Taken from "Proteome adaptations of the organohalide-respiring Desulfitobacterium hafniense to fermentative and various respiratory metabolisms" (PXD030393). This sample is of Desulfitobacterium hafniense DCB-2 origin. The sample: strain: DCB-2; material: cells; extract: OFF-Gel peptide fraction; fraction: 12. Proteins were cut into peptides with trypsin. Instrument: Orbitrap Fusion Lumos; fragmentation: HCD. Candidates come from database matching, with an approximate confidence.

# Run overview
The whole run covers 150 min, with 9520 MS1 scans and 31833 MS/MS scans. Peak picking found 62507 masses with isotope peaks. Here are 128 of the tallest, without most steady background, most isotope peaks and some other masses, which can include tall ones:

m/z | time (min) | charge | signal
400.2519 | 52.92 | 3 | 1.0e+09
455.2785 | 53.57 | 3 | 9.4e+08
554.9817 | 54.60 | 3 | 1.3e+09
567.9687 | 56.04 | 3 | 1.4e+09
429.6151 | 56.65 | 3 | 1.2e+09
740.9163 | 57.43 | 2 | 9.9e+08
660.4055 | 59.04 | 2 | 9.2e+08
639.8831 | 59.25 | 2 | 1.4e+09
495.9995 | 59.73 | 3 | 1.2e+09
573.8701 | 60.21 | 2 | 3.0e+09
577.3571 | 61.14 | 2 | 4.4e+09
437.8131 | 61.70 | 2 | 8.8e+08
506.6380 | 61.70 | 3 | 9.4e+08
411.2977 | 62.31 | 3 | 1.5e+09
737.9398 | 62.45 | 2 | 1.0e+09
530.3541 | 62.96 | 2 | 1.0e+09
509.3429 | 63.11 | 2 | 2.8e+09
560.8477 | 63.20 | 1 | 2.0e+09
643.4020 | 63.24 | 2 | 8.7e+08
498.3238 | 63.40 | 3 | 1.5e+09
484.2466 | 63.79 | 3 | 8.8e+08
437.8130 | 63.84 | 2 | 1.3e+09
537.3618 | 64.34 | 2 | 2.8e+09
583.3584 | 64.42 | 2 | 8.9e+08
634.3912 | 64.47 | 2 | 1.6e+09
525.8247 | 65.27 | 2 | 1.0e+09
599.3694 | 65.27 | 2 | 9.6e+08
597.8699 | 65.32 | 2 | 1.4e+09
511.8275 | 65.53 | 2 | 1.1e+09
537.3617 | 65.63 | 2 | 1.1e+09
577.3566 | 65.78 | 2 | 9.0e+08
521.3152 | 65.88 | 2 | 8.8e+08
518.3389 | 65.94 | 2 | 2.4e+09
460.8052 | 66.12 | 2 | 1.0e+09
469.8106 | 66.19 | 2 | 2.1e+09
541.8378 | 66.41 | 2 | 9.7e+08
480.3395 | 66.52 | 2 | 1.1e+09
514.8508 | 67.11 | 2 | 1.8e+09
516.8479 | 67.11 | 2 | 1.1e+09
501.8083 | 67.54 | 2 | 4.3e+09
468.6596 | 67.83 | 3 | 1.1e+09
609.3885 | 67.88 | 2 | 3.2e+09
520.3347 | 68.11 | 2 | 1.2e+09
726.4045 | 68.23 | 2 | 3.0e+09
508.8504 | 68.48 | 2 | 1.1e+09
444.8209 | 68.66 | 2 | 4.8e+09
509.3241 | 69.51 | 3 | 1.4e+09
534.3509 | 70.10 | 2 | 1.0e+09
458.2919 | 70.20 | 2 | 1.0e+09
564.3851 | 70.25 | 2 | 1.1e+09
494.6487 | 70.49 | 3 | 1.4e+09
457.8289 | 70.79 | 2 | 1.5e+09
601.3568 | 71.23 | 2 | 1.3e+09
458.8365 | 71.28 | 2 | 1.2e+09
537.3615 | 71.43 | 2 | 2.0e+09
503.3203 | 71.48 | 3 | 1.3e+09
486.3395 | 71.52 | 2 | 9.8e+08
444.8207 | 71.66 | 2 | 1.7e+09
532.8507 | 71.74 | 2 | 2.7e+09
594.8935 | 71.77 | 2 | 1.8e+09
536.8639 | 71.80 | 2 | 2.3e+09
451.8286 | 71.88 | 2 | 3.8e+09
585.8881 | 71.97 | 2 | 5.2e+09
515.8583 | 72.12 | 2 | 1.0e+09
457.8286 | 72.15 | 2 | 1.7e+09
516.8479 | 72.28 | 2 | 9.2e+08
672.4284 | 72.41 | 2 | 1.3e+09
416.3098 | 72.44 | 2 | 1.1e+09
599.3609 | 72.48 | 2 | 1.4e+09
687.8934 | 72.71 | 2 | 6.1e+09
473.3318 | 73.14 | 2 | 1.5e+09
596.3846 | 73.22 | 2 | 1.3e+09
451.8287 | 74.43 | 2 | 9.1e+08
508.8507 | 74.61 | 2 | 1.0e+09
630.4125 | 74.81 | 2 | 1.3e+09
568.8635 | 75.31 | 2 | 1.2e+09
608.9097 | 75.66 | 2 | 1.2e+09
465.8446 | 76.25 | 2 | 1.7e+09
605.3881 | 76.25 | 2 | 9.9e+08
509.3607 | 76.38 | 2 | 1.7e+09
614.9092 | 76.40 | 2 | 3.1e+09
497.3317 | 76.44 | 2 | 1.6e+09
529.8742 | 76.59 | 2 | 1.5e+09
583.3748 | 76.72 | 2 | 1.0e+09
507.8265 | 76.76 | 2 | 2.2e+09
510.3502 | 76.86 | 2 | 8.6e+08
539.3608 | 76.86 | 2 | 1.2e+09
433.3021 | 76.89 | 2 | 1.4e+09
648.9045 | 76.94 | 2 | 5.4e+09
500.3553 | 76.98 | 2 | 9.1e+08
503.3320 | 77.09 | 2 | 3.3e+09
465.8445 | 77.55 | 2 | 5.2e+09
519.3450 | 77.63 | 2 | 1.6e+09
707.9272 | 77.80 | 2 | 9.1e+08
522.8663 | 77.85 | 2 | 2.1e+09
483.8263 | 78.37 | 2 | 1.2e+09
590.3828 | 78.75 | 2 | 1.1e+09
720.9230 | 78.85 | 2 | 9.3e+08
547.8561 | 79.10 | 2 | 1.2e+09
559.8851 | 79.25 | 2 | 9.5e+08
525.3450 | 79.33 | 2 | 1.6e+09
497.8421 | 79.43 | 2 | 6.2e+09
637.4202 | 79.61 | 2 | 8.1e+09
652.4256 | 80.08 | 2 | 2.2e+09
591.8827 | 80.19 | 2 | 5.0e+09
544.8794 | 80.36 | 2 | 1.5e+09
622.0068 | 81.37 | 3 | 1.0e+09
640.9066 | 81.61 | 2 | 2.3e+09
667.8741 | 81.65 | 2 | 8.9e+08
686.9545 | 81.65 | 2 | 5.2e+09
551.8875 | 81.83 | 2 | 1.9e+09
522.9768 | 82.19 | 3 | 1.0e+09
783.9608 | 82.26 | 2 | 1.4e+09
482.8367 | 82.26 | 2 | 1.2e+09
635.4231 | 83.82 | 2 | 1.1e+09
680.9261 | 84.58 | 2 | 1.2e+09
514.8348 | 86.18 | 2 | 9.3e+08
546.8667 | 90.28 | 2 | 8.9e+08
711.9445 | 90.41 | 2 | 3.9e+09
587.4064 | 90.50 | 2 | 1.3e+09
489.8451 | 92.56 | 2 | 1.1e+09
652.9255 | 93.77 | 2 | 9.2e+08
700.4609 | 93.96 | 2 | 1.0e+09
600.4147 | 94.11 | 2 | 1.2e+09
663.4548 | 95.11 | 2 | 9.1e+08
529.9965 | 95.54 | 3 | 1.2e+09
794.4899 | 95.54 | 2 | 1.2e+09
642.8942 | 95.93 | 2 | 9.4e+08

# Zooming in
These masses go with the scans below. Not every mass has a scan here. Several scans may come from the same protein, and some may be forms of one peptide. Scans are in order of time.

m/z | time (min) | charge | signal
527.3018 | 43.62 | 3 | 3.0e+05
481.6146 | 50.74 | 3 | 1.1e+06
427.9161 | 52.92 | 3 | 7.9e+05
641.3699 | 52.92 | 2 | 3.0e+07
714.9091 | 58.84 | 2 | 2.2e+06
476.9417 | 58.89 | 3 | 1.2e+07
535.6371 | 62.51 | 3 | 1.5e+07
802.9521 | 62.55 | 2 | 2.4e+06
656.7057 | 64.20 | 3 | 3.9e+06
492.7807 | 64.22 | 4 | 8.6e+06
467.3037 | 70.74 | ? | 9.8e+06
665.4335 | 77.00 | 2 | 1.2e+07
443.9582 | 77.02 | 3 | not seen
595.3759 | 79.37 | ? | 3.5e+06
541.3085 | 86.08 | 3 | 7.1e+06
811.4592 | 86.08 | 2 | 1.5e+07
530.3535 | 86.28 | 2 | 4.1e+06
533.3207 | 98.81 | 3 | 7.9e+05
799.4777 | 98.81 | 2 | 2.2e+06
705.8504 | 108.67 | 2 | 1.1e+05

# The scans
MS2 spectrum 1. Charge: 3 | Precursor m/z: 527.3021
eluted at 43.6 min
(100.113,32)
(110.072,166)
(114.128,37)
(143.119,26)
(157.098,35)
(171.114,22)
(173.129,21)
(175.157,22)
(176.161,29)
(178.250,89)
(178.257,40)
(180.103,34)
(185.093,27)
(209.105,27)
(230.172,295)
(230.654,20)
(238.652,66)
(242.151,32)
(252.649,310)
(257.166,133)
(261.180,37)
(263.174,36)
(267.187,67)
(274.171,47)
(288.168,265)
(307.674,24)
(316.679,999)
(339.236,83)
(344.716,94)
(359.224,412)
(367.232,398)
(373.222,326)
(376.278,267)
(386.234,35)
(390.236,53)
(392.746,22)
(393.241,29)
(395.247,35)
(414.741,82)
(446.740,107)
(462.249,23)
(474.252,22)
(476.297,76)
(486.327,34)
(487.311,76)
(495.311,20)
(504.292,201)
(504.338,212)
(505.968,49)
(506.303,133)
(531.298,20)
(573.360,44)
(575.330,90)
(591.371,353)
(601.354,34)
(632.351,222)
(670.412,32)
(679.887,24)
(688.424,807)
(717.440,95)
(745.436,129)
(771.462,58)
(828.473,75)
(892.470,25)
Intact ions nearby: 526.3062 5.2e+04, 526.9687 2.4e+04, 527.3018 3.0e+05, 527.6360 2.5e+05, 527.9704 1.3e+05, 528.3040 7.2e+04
Top candidate: [+229.1629]-HHAGLM[+15.9949]PSQK[+229.1629] - near certain
Protein: DEAD/DEAH box helicase domain protein (Dhaf_3073, B8G035)
Labelled peaks:
m/z 110.072: imm. H
m/z 143.119: internal GL-CO
m/z 157.098: internal PS-CO
m/z 171.114: internal GL
m/z 185.093: internal PS
m/z 209.105: internal HA
m/z 230.172: whole tag
m/z 242.151: internal AGL
m/z 252.649: b2^2
m/z 288.168: b3^2
m/z 307.674: b4-H2O^2
m/z 316.679: b4^2
m/z 339.236: a1
m/z 344.716: y4^2
m/z 367.232: b1
m/z 373.222: b5^2
m/z 376.278: y1
m/z 446.740: b6^2
m/z 476.297: a2
m/z 486.327: y2-H2O
m/z 487.311: y2-NH3
m/z 504.292: b2
m/z 504.338: y2
m/z 505.968: prec-CH4SO^3
m/z 573.360: y3-H2O
m/z 575.330: b3
m/z 591.371: y3
m/z 632.351: b4
m/z 670.412: y4-H2O
m/z 688.424: y4
m/z 717.440: a5
m/z 745.436: b5
m/z 771.462: y5-CH4SO
m/z 828.473: b6-CH4SO
m/z 892.470: b6

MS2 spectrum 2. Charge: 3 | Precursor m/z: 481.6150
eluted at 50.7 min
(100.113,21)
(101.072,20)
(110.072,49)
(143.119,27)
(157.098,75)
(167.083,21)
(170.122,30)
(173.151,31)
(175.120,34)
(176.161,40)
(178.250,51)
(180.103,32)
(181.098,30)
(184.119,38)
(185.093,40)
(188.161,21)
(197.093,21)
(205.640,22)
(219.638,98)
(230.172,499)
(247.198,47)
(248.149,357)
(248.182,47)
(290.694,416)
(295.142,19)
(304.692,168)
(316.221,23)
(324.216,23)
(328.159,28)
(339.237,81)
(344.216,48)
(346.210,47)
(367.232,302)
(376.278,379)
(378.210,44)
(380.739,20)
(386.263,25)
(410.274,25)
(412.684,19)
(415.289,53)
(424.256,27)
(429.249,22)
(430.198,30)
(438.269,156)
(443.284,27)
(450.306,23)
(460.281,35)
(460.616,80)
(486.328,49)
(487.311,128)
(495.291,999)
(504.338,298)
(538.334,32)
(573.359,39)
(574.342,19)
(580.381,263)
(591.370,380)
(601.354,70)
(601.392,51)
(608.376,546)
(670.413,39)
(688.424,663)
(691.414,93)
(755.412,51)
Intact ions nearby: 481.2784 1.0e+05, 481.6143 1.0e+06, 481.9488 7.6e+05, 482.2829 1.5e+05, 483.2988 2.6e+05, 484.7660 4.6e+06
Relative to scan 1, this peptide measures about 137.06 Da lighter. Shared peaks include that scan's b1, y1, y2, y3 and y4. Moved by the same mass, divided by the ion's charge: scan 1's b2^2 to 184.119 (b1^2 here), b3 to 438.269 (b2 here), b3^2 to 219.638 (b2^2 here), b4 to 495.291 (b3 here), b4^2 to 248.149 (b3^2 here).
Top candidate: [+229.1629]-HAGLM[+15.9949]PSQK[+229.1629] - near certain
Protein: DEAD/DEAH box helicase domain protein (Dhaf_3073, B8G035)
Labelled peaks:
m/z 101.072: imm. Q
m/z 110.072: imm. H
m/z 157.098: internal PS-CO
m/z 167.083: internal PS-H2O
m/z 184.119: b1^2
m/z 185.093: internal PS
m/z 219.638: b2^2
m/z 230.172: whole tag
m/z 248.149: b3^2
m/z 304.692: b4^2
m/z 339.237: a1
m/z 367.232: b1
m/z 376.278: y1
m/z 378.210: b5^2
m/z 410.274: a2
m/z 438.269: b2
m/z 460.281: prec-CH4SO^3
m/z 486.328: y2-H2O
m/z 487.311: y2-NH3
m/z 495.291: b3
m/z 504.338: y2
m/z 573.359: y3-H2O
m/z 574.342: y3-NH3
m/z 580.381: a4
m/z 591.370: y3
m/z 608.376: b4
m/z 670.413: y4-H2O
m/z 688.424: y4
m/z 691.414: b5-CH4SO
m/z 755.412: b5

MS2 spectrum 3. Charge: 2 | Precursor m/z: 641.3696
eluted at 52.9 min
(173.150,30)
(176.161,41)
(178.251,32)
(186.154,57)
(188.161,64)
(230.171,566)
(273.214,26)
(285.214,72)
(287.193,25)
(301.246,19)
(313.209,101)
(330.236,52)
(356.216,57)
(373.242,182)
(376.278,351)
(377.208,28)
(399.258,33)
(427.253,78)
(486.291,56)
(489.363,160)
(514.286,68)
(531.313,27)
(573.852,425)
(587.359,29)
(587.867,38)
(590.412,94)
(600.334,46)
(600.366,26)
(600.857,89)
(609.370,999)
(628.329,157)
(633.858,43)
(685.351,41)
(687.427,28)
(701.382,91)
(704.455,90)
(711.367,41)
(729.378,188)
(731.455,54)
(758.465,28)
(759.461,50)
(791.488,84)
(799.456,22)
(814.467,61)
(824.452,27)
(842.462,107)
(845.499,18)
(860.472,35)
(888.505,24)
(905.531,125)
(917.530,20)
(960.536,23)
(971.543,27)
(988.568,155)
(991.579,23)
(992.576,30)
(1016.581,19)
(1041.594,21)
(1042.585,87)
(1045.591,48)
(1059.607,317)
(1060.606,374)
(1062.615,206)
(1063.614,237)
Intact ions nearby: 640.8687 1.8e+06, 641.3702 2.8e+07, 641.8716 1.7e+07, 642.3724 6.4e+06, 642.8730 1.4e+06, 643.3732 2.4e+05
Top candidate: [+229.1629]-M[+15.9949]NSNTIK[+229.1629] - very likely
Protein: Dihydroxy-acid dehydratase (ilvD, B8FU95)
Labelled peaks:
m/z 230.171: whole tag
m/z 376.278: y1
m/z 377.208: b1
m/z 427.253: b2-CH4SO
m/z 489.363: y2
m/z 514.286: b3-CH4SO
m/z 590.412: y3
m/z 609.370: prec-CH4SO^2
m/z 628.329: b4-CH4SO
m/z 687.427: y4-NH3
m/z 704.455: y4
m/z 729.378: b5-CH4SO
m/z 791.488: y5
m/z 842.462: b6-CH4SO
m/z 888.505: y6-NH3
m/z 905.531: y6

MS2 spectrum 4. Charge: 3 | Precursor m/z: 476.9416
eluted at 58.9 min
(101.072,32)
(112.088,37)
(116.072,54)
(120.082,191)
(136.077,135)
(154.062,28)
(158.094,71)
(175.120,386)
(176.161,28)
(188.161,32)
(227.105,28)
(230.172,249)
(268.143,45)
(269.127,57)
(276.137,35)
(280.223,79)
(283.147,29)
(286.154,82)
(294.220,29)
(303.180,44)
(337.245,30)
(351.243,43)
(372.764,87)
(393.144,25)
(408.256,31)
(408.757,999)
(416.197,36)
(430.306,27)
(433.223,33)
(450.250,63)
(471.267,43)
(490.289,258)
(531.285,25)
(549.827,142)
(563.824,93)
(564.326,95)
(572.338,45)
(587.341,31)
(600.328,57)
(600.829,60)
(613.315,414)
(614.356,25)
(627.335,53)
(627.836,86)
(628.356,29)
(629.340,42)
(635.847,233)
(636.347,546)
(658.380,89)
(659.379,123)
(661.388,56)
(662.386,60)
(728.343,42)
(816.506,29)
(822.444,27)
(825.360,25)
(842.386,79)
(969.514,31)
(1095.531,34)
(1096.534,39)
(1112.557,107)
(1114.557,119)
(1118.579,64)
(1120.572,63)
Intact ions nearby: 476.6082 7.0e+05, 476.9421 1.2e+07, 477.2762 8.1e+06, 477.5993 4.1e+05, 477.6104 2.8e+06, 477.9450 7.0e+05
Top candidate: [+229.1629]-K[+229.1629]NDYFQR - near certain
Protein: DEAD/DEAH box helicase domain protein (Dhaf_3073, B8G035)
Labelled peaks:
m/z 101.072: imm. Q
m/z 112.088: imm. R-NH3
m/z 120.082: imm. F
m/z 136.077: imm. Y
m/z 158.094: y1-NH3
m/z 175.120: y1
m/z 230.172: whole tag
m/z 276.137: internal FQ
m/z 286.154: y2-NH3
m/z 294.220: b1^2
m/z 303.180: y2
m/z 351.243: b2^2
m/z 393.144: internal NDY
m/z 408.757: b3^2
m/z 433.223: y3-NH3
m/z 450.250: y3
m/z 471.267: prec-NH3^3
m/z 490.289: b4^2
m/z 563.824: b5^2
m/z 564.326: b5^2 13C
m/z 613.315: y4
m/z 728.343: y5
m/z 816.506: b3
m/z 825.360: y6-NH3
m/z 842.386: y6

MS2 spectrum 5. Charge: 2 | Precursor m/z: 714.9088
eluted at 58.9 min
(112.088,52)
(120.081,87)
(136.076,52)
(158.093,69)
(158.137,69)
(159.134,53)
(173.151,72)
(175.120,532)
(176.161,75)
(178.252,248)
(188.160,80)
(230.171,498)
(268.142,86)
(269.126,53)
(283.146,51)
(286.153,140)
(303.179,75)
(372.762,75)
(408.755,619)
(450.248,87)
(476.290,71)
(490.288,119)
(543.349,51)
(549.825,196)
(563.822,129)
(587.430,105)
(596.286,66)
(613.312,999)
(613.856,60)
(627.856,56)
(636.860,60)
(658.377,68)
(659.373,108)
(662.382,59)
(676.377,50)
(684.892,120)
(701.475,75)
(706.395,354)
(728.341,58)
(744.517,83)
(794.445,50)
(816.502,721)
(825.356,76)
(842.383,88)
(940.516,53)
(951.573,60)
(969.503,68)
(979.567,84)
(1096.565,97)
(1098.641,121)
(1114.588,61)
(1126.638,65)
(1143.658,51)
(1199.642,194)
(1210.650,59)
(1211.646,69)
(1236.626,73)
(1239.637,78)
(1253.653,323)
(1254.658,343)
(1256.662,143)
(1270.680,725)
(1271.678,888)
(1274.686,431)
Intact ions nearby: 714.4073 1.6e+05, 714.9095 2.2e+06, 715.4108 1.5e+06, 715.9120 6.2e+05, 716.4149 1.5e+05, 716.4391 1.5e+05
Same neutral mass as scan 4, at another charge and at about the same time. Shared peaks include scan 4's b4^2, b5^2, y1, y2, y3, y4, y5 and y6.
Top candidate: [+229.1629]-K[+229.1629]NDYFQR - near certain
Protein: DEAD/DEAH box helicase domain protein (Dhaf_3073, B8G035)
Labelled peaks:
m/z 112.088: imm. R-NH3
m/z 120.081: imm. F
m/z 136.076: imm. Y
m/z 158.093: y1-NH3
m/z 175.120: y1
m/z 230.171: whole tag
m/z 286.153: y2-NH3
m/z 303.179: y2
m/z 450.248: y3
m/z 490.288: b4^2
m/z 563.822: b5^2
m/z 587.430: b1
m/z 596.286: y4-NH3
m/z 613.312: y4
m/z 627.856: b6^2
m/z 701.475: b2
m/z 706.395: prec-NH3^2
m/z 728.341: y5
m/z 816.502: b3
m/z 825.356: y6-NH3
m/z 842.383: y6
m/z 951.573: a4
m/z 979.567: b4
m/z 1098.641: a5
m/z 1126.638: b5

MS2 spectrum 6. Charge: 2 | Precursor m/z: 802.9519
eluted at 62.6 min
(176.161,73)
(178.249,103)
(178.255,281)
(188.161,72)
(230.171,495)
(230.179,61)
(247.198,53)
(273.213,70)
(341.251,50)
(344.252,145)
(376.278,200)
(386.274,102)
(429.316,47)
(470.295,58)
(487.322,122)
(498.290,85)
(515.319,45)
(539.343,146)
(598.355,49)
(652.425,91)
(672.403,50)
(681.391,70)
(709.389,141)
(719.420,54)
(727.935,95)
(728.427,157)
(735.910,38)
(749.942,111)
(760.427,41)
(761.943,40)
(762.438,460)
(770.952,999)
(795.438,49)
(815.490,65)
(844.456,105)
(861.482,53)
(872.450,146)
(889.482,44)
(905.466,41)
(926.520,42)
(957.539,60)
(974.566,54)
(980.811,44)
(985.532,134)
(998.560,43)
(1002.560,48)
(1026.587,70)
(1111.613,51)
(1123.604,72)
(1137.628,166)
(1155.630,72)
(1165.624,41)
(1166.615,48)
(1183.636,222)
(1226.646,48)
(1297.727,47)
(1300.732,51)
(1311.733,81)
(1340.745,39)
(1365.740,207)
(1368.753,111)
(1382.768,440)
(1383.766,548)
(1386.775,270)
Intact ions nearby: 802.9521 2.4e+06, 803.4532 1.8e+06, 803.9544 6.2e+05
Top candidate: [+229.1629]-REM[+15.9949]QYLYK[+229.1629] - very likely
Protein: Elongation factor P (efp, B8FQ76)
Labelled peaks:
m/z 230.171: whole tag
m/z 376.278: y1
m/z 386.274: b1
m/z 487.322: a2
m/z 498.290: b2-NH3
m/z 515.319: b2
m/z 539.343: y2
m/z 598.355: b3-CH4SO
m/z 652.425: y3
m/z 770.952: prec-CH4SO^2
m/z 815.490: y4
m/z 889.482: b5-CH4SO
m/z 926.520: y5-NH3
m/z 1002.560: b6-CH4SO
m/z 1026.587: y6-CH4SO
m/z 1155.630: y7-CH4SO
m/z 1165.624: b7-CH4SO

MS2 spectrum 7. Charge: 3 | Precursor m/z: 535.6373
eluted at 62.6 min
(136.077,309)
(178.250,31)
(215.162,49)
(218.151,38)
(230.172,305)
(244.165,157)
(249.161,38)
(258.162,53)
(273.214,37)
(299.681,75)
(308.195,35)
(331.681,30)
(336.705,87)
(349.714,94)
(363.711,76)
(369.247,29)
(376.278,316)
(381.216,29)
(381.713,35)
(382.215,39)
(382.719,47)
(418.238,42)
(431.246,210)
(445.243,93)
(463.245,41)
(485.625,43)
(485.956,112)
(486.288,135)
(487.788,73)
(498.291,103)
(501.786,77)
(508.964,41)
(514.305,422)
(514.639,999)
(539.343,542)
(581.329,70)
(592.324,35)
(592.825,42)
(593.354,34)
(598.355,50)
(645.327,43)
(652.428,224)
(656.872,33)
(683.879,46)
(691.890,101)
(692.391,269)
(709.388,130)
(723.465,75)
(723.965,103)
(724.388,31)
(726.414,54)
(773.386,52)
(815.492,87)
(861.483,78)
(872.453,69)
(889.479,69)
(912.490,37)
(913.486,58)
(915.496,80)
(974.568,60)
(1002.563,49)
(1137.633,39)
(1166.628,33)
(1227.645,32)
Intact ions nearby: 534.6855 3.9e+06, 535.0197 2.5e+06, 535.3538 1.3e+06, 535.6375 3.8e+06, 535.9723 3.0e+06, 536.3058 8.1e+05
Same neutral mass as scan 6, in a different charge state and at about the same time. The peaks in common include scan 6's y1, y2, y3 and y4.
Top candidate: [+229.1629]-REM[+15.9949]QYLYK[+229.1629] - near certain
Protein: Elongation factor P (efp, B8FQ76)
Labelled peaks:
m/z 136.077: imm. Y
m/z 230.172: whole tag
m/z 258.162: b2^2
m/z 331.681: b3^2
m/z 376.278: y1
m/z 498.291: b2-NH3
m/z 514.305: prec-CH4SO^3
m/z 539.343: y2
m/z 598.355: b3-CH4SO
m/z 645.327: b3-NH3
m/z 652.428: y3
m/z 726.414: b4-CH4SO
m/z 773.386: b4-NH3
m/z 815.492: y4
m/z 889.479: b5-CH4SO
m/z 1002.563: b6-CH4SO

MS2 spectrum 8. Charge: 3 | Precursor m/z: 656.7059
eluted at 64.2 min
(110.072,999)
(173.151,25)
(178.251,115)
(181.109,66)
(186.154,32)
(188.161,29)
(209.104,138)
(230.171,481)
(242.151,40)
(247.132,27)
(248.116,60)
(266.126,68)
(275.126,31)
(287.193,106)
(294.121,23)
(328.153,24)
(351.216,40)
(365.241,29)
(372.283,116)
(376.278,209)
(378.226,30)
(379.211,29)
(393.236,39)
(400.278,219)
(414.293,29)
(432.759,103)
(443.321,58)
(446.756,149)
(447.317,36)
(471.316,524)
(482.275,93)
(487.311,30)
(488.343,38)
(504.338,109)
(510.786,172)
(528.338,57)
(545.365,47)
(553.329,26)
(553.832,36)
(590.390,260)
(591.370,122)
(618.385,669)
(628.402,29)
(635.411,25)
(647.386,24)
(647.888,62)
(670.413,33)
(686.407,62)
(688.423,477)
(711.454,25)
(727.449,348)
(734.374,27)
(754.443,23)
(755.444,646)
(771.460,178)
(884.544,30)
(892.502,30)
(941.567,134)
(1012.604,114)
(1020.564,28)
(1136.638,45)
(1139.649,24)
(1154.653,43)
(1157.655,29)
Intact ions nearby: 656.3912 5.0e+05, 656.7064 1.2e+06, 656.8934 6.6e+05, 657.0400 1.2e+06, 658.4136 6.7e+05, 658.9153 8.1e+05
Compared with scan 1, this peptide measures about 388.21 Da heavier. Shared peaks include scan 1's y1, y2, y3 and y4. Moved by the same mass, divided by the ion's charge: that scan's b1 to 755.444 (b5 here), b2 to 892.502 (b6 here), b2^2 to 446.756 (b6^2 here), b3^2 to 482.275 (b7^2 here), b4 to 1020.564 (b8 here).
Top candidate: [+229.1629]-GIAFHHAGLM[+15.9949]PSQK[+229.1629] - near certain
Protein: DEAD/DEAH box helicase domain protein (Dhaf_3073, B8G035)
Labelled peaks:
m/z 110.072: imm. H
m/z 181.109: internal HA-CO
m/z 209.104: internal HA
m/z 230.171: whole tag
m/z 242.151: internal AGL
m/z 247.132: internal HH-CO
m/z 266.126: internal HAG
m/z 275.126: internal HH
m/z 287.193: b1
m/z 372.283: a2
m/z 376.278: y1
m/z 378.226: b5^2
m/z 379.211: internal HAGL
m/z 400.278: b2
m/z 443.321: a3
m/z 446.756: b6^2
m/z 471.316: b3
m/z 482.275: b7^2
m/z 487.311: y2-NH3
m/z 504.338: y2
m/z 510.786: b8^2
m/z 590.390: a4
m/z 591.370: y3
m/z 618.385: b4
m/z 670.413: y4-H2O
m/z 688.423: y4
m/z 727.449: a5
m/z 755.444: b5
m/z 771.460: y5-CH4SO
m/z 884.544: y6-CH4SO
m/z 892.502: b6
m/z 941.567: y7-CH4SO
m/z 1012.604: y8-CH4SO
m/z 1020.564: b8

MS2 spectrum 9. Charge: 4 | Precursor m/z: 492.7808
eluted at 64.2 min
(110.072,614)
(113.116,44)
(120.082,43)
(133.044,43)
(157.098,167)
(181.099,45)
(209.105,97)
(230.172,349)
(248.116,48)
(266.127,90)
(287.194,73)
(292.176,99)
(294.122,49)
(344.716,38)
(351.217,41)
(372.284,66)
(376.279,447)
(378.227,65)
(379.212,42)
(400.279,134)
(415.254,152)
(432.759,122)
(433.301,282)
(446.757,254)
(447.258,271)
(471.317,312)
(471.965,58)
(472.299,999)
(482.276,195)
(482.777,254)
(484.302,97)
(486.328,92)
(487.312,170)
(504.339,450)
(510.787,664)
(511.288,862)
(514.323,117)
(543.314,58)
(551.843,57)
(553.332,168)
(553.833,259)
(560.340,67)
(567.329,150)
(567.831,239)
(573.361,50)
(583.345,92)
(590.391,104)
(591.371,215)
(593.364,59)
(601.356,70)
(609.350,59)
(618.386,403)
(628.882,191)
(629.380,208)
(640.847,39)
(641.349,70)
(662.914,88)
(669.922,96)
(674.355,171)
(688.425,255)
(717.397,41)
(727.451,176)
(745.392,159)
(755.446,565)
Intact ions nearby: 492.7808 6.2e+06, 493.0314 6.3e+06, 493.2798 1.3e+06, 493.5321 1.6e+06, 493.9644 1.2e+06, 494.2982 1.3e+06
The same neutral mass as scan 8, at another charge and at about the same time. Shared peaks include scan 8's b5^2, b6^2, b7^2, b8^2, y1, y2, y3 and y4.
Top candidate: [+229.1629]-GIAFHHAGLM[+15.9949]PSQK[+229.1629] - near certain
Protein: DEAD/DEAH box helicase domain protein (Dhaf_3073, B8G035)
Labelled peaks:
m/z 110.072: imm. H
m/z 120.082: imm. F
m/z 209.105: internal HA
m/z 230.172: whole tag
m/z 266.127: internal HAG
m/z 287.194: b1
m/z 344.716: y4^2
m/z 372.284: a2
m/z 376.279: y1
m/z 378.227: b5^2
m/z 379.212: internal HAGL
m/z 400.279: b2
m/z 446.757: b6^2
m/z 447.258: b6^2 13C
m/z 471.317: b3
m/z 482.276: b7^2
m/z 486.328: y2-H2O
m/z 487.312: y2-NH3
m/z 504.339: y2
m/z 510.787: b8^2
m/z 567.329: b9^2
m/z 573.361: y3-H2O
m/z 590.391: a4
m/z 591.371: y3
m/z 618.386: b4
m/z 640.847: b10^2
m/z 688.425: y4
m/z 727.451: a5
m/z 755.446: b5

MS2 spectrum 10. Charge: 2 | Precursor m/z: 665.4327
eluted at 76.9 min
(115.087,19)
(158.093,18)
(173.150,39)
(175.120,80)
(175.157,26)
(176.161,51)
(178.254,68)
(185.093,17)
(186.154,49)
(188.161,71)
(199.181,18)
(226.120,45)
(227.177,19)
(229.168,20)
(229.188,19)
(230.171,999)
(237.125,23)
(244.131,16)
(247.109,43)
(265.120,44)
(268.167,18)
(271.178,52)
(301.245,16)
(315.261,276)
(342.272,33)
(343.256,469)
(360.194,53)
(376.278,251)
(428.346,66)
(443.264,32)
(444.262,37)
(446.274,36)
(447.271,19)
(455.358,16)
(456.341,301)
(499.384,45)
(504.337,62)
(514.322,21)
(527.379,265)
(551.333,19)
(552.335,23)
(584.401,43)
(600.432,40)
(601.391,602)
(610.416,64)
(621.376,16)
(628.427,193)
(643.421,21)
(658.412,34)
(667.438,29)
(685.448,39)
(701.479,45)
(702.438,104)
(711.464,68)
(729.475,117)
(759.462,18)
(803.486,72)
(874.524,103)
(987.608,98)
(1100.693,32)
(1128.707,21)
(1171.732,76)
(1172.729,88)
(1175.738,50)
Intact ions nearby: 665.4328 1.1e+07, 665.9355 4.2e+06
Top candidate: [+229.1629]-LLATTPQK[+229.1629] - near certain
Protein: DEAD/DEAH box helicase domain protein (Dhaf_3073, B8G035)
Labelled peaks:
m/z 226.120: internal PQ
m/z 230.171: whole tag
m/z 315.261: a1
m/z 343.256: b1
m/z 376.278: y1
m/z 428.346: a2
m/z 456.341: b2
m/z 499.384: a3
m/z 504.337: y2
m/z 527.379: b3
m/z 600.432: a4
m/z 601.391: y3
m/z 610.416: b4-H2O
m/z 628.427: b4
m/z 701.479: a5
m/z 702.438: y4
m/z 711.464: b5-H2O
m/z 729.475: b5
m/z 803.486: y5
m/z 874.524: y6
m/z 987.608: y7

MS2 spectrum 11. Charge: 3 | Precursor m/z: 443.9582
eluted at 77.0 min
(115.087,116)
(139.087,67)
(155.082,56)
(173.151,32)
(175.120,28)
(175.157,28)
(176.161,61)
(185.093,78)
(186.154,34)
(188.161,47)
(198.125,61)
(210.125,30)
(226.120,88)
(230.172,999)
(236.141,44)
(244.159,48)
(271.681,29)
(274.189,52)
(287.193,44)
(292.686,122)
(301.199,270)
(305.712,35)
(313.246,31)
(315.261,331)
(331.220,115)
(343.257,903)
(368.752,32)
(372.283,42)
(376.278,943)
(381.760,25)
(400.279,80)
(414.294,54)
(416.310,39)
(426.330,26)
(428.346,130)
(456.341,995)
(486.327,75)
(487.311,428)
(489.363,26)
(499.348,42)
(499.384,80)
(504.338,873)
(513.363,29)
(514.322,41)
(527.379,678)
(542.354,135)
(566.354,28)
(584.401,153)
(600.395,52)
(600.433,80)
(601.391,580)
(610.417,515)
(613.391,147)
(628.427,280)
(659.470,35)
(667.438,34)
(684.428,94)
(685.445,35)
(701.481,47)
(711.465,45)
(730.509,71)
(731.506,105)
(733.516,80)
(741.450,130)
Same neutral mass as scan 10, in a different charge state and at about the same time. Recurring here: scan 10's b1, b2, b3, b4, y1, y2 and y3.
Top candidate: [+229.1629]-LLATTPQK[+229.1629] - near certain
Protein: DEAD/DEAH box helicase domain protein (Dhaf_3073, B8G035)
Labelled peaks:
m/z 198.125: internal PQ-CO
m/z 226.120: internal PQ
m/z 230.172: whole tag
m/z 244.159: y2-NH3^2
m/z 292.686: y3-NH3^2
m/z 301.199: y3^2
m/z 315.261: a1
m/z 343.257: b1
m/z 376.278: y1
m/z 428.346: a2
m/z 456.341: b2
m/z 486.327: y2-H2O
m/z 487.311: y2-NH3
m/z 499.384: a3
m/z 504.338: y2
m/z 527.379: b3
m/z 600.433: a4
m/z 601.391: y3
m/z 610.417: b4-H2O
m/z 628.427: b4
m/z 684.428: y4-H2O
m/z 711.465: b5-H2O

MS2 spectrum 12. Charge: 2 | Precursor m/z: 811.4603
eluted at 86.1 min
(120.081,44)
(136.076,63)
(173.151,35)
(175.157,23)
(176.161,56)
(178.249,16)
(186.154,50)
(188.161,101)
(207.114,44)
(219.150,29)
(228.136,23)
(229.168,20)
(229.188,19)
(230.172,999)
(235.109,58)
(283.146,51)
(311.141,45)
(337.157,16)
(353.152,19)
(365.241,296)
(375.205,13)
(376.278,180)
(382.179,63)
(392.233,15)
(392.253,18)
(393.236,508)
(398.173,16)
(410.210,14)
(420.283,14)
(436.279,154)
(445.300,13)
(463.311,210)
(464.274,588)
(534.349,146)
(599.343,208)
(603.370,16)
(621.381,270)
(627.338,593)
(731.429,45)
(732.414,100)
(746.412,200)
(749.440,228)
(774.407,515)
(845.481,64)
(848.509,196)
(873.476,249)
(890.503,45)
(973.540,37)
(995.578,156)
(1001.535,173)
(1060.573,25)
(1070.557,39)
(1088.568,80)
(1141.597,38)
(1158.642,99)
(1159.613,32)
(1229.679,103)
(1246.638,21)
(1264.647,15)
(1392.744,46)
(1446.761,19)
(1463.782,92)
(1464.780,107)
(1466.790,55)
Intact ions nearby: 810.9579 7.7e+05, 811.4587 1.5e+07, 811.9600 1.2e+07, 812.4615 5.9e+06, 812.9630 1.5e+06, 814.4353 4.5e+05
Top candidate: [+229.1629]-YAYFVQSASK[+229.1629] - near certain
Protein: Dihydroxy-acid dehydratase (ilvD, B8FU95)
Labelled peaks:
m/z 120.081: imm. F
m/z 136.076: imm. Y
m/z 207.114: internal AY-CO
m/z 228.136: internal VQ
m/z 230.172: whole tag
m/z 235.109: internal AY
m/z 283.146: internal YF-CO
m/z 311.141: internal YF
m/z 365.241: a1
m/z 375.205: internal FVQ
m/z 376.278: y1
m/z 382.179: internal AYF
m/z 393.236: b1
m/z 410.210: internal YFV
m/z 436.279: a2
m/z 445.300: y2-H2O
m/z 463.311: y2
m/z 464.274: b2
m/z 534.349: y3
m/z 599.343: a3
m/z 603.370: y4-H2O
m/z 621.381: y4
m/z 627.338: b3
m/z 731.429: y5-H2O
m/z 732.414: y5-NH3
m/z 746.412: a4
m/z 749.440: y5
m/z 774.407: b4
m/z 845.481: a5
m/z 848.509: y6
m/z 873.476: b5
m/z 973.540: a6
m/z 995.578: y7
m/z 1001.535: b6
m/z 1060.573: a7
m/z 1070.557: b7-H2O
m/z 1088.568: b7
m/z 1141.597: b8-H2O
m/z 1158.642: y8
m/z 1159.613: b8
m/z 1229.679: y9
m/z 1246.638: b9

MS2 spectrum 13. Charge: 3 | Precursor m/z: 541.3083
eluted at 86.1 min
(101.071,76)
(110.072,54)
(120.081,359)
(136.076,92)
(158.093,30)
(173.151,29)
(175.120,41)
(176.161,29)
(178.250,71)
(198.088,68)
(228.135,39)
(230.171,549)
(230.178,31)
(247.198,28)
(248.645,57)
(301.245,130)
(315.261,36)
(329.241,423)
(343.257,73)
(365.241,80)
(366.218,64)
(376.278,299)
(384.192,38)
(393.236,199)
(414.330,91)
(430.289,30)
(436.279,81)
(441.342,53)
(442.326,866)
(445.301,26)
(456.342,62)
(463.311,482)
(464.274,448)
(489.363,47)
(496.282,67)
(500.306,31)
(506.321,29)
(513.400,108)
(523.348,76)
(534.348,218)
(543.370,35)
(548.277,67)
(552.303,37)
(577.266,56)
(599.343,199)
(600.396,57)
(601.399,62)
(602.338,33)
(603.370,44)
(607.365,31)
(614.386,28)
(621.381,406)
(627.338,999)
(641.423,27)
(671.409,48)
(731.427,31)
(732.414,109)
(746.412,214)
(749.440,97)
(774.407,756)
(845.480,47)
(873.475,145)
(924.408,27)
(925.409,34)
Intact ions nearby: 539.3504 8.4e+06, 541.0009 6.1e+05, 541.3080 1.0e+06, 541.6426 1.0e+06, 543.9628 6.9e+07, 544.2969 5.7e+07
The same neutral mass as scan 12, at another charge and at about the same time. Recurring here: scan 12's b3, b4, b5, y1, y2, y3, y4 and y5.
Top candidate: [+229.1629]-YAYFVQSASK[+229.1629] - near certain
Protein: Dihydroxy-acid dehydratase (ilvD, B8FU95)
Labelled peaks:
m/z 101.071: imm. Q
m/z 120.081: imm. F
m/z 136.076: imm. Y
m/z 228.135: internal VQ
m/z 230.171: whole tag
m/z 365.241: a1
m/z 366.218: y5-H2O^2
m/z 376.278: y1
m/z 393.236: b1
m/z 436.279: a2
m/z 445.301: y2-H2O
m/z 463.311: y2
m/z 464.274: b2
m/z 534.348: y3
m/z 599.343: a3
m/z 603.370: y4-H2O
m/z 621.381: y4
m/z 627.338: b3
m/z 731.427: y5-H2O
m/z 732.414: y5-NH3
m/z 746.412: a4
m/z 749.440: y5
m/z 774.407: b4
m/z 845.480: a5
m/z 873.475: b5

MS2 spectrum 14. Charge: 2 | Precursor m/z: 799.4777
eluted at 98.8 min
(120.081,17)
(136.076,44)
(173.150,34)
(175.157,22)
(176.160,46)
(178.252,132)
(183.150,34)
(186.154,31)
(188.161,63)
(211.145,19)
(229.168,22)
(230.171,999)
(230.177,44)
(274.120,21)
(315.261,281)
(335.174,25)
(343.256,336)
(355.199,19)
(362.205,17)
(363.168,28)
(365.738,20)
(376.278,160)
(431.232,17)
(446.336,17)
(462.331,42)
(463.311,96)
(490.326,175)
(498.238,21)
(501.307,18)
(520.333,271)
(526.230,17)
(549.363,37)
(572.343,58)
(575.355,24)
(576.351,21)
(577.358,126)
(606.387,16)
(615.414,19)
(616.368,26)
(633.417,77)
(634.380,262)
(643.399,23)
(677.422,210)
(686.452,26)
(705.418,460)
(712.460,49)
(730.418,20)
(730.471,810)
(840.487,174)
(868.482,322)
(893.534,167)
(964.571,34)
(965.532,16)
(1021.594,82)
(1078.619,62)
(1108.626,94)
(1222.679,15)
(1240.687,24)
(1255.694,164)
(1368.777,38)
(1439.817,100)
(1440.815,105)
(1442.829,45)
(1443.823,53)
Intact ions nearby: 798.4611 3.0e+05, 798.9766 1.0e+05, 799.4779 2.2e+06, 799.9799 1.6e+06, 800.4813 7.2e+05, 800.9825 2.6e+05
Top candidate: [+229.1629]-IFSGAYPLGSK[+229.1629] - near certain
Protein: Transcriptional regulator, GntR family (Dhaf_2547, B8FV65)
Labelled peaks:
m/z 120.081: imm. F
m/z 136.076: imm. Y
m/z 183.150: internal PL-CO
m/z 211.145: internal PL
m/z 230.171: whole tag
m/z 315.261: a1
m/z 343.256: b1
m/z 355.199: internal PLGS
m/z 363.168: internal FSGA
m/z 365.738: y5^2
m/z 376.278: y1
m/z 431.232: internal YPLG
m/z 462.331: a2
m/z 463.311: y2
m/z 490.326: b2
m/z 520.333: y3
m/z 549.363: a3
m/z 577.358: b3
m/z 606.387: a4
m/z 616.368: b4-H2O
m/z 633.417: y4
m/z 634.380: b4
m/z 677.422: a5
m/z 705.418: b5
m/z 712.460: y5-H2O
m/z 730.471: y5
m/z 840.487: a6
m/z 868.482: b6
m/z 893.534: y6
m/z 964.571: y7
m/z 965.532: b7
m/z 1021.594: y8
m/z 1078.619: b8
m/z 1108.626: y9
m/z 1222.679: b10
m/z 1255.694: y10

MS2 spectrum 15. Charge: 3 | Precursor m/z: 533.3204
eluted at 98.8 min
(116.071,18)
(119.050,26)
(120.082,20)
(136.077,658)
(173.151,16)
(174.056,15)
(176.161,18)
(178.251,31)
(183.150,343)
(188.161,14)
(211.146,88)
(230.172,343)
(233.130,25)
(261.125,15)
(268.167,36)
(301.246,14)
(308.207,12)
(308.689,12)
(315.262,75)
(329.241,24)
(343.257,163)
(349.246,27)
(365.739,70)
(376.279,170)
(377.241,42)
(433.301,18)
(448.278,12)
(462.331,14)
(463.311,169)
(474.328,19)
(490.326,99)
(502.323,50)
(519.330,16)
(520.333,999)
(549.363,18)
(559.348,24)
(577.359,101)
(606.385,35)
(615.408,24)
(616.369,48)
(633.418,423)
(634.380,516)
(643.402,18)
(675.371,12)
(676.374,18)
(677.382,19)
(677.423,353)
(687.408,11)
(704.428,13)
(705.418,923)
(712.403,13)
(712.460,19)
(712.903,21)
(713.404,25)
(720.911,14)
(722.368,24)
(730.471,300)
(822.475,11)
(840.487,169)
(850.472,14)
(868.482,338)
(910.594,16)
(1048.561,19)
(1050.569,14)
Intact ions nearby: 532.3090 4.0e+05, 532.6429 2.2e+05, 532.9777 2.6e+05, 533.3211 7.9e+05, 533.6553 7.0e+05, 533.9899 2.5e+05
The same neutral mass as scan 14, in a different charge state and at about the same time. Shared peaks include scan 14's b5, b6, y1, y2, y3, y4, y5 and y5^2.
Top candidate: [+229.1629]-IFSGAYPLGSK[+229.1629] - near certain
Protein: Transcriptional regulator, GntR family (Dhaf_2547, B8FV65)
Labelled peaks:
m/z 120.082: imm. F
m/z 136.077: imm. Y
m/z 183.150: internal PL-CO
m/z 211.146: internal PL
m/z 230.172: whole tag
m/z 233.130: internal YP-CO
m/z 261.125: internal YP
m/z 268.167: internal PLG
m/z 308.207: y4-H2O^2
m/z 315.262: a1
m/z 343.257: b1
m/z 365.739: y5^2
m/z 376.279: y1
m/z 462.331: a2
m/z 463.311: y2
m/z 490.326: b2
m/z 502.323: y3-H2O
m/z 520.333: y3
m/z 549.363: a3
m/z 559.348: b3-H2O
m/z 577.359: b3
m/z 606.385: a4
m/z 615.408: y4-H2O
m/z 616.369: b4-H2O
m/z 633.418: y4
m/z 634.380: b4
m/z 677.423: a5
m/z 687.408: b5-H2O
m/z 705.418: b5
m/z 712.460: y5-H2O
m/z 730.471: y5
m/z 840.487: a6
m/z 850.472: b6-H2O
m/z 868.482: b6

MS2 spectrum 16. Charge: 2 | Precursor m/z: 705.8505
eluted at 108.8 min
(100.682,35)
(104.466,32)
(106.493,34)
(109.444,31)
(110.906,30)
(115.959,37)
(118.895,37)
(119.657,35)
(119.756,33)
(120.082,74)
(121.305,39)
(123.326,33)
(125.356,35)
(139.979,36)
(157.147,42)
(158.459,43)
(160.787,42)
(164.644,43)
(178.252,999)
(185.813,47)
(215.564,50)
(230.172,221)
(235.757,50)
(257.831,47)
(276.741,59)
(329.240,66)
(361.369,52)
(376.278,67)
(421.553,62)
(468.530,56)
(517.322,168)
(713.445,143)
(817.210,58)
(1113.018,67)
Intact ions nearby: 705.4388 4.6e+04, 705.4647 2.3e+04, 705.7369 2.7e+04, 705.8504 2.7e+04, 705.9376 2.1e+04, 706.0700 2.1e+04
Top candidate: no peptide assigned

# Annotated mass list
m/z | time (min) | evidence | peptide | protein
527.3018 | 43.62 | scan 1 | [+229.1629]-HHAGLM[+15.9949]PSQK[+229.1629] | DEAD/DEAH box helicase domain protein (B8G035)
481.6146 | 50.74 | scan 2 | [+229.1629]-HAGLM[+15.9949]PSQK[+229.1629] | DEAD/DEAH box helicase domain protein (B8G035)
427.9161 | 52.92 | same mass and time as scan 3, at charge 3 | [+229.1629]-M[+15.9949]NSNTIK[+229.1629] | ilvD
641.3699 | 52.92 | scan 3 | [+229.1629]-M[+15.9949]NSNTIK[+229.1629] | ilvD
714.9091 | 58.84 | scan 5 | [+229.1629]-K[+229.1629]NDYFQR | DEAD/DEAH box helicase domain protein (B8G035)
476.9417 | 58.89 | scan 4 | [+229.1629]-K[+229.1629]NDYFQR | DEAD/DEAH box helicase domain protein (B8G035)
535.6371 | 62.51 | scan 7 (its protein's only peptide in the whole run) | [+229.1629]-REM[+15.9949]QYLYK[+229.1629] | efp (rests on one peptide)
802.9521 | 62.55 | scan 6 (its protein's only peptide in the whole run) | [+229.1629]-REM[+15.9949]QYLYK[+229.1629] | efp (rests on one peptide)
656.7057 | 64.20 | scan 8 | [+229.1629]-GIAFHHAGLM[+15.9949]PSQK[+229.1629] | DEAD/DEAH box helicase domain protein (B8G035)
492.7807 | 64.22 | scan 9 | [+229.1629]-GIAFHHAGLM[+15.9949]PSQK[+229.1629] | DEAD/DEAH box helicase domain protein (B8G035)
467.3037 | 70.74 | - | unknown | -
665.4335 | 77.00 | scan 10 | [+229.1629]-LLATTPQK[+229.1629] | DEAD/DEAH box helicase domain protein (B8G035)
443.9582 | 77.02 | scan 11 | [+229.1629]-LLATTPQK[+229.1629] | DEAD/DEAH box helicase domain protein (B8G035)
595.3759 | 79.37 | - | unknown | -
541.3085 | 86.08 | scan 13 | [+229.1629]-YAYFVQSASK[+229.1629] | ilvD
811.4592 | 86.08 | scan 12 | [+229.1629]-YAYFVQSASK[+229.1629] | ilvD
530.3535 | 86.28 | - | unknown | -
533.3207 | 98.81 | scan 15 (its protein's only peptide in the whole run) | [+229.1629]-IFSGAYPLGSK[+229.1629] | Transcriptional regulator, GntR family (B8FV65) (rests on one peptide)
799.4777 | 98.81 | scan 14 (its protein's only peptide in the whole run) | [+229.1629]-IFSGAYPLGSK[+229.1629] | Transcriptional regulator, GntR family (B8FV65) (rests on one peptide)
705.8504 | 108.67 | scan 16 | unknown | -

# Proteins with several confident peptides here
- Scans 1, 2, 4, 5, 8, 9, 10 and 11: 5 peptides of DEAD/DEAH box helicase domain protein (Dhaf_3073, B8G035). These scans cover residues 316-329, 539-546 and 654-660 of its 762 residues.
- Scans 3, 12 and 13: 2 peptides of Dihydroxy-acid dehydratase (ilvD, B8FU95). These scans cover residues 1-7 and 545-554 of its 563 residues.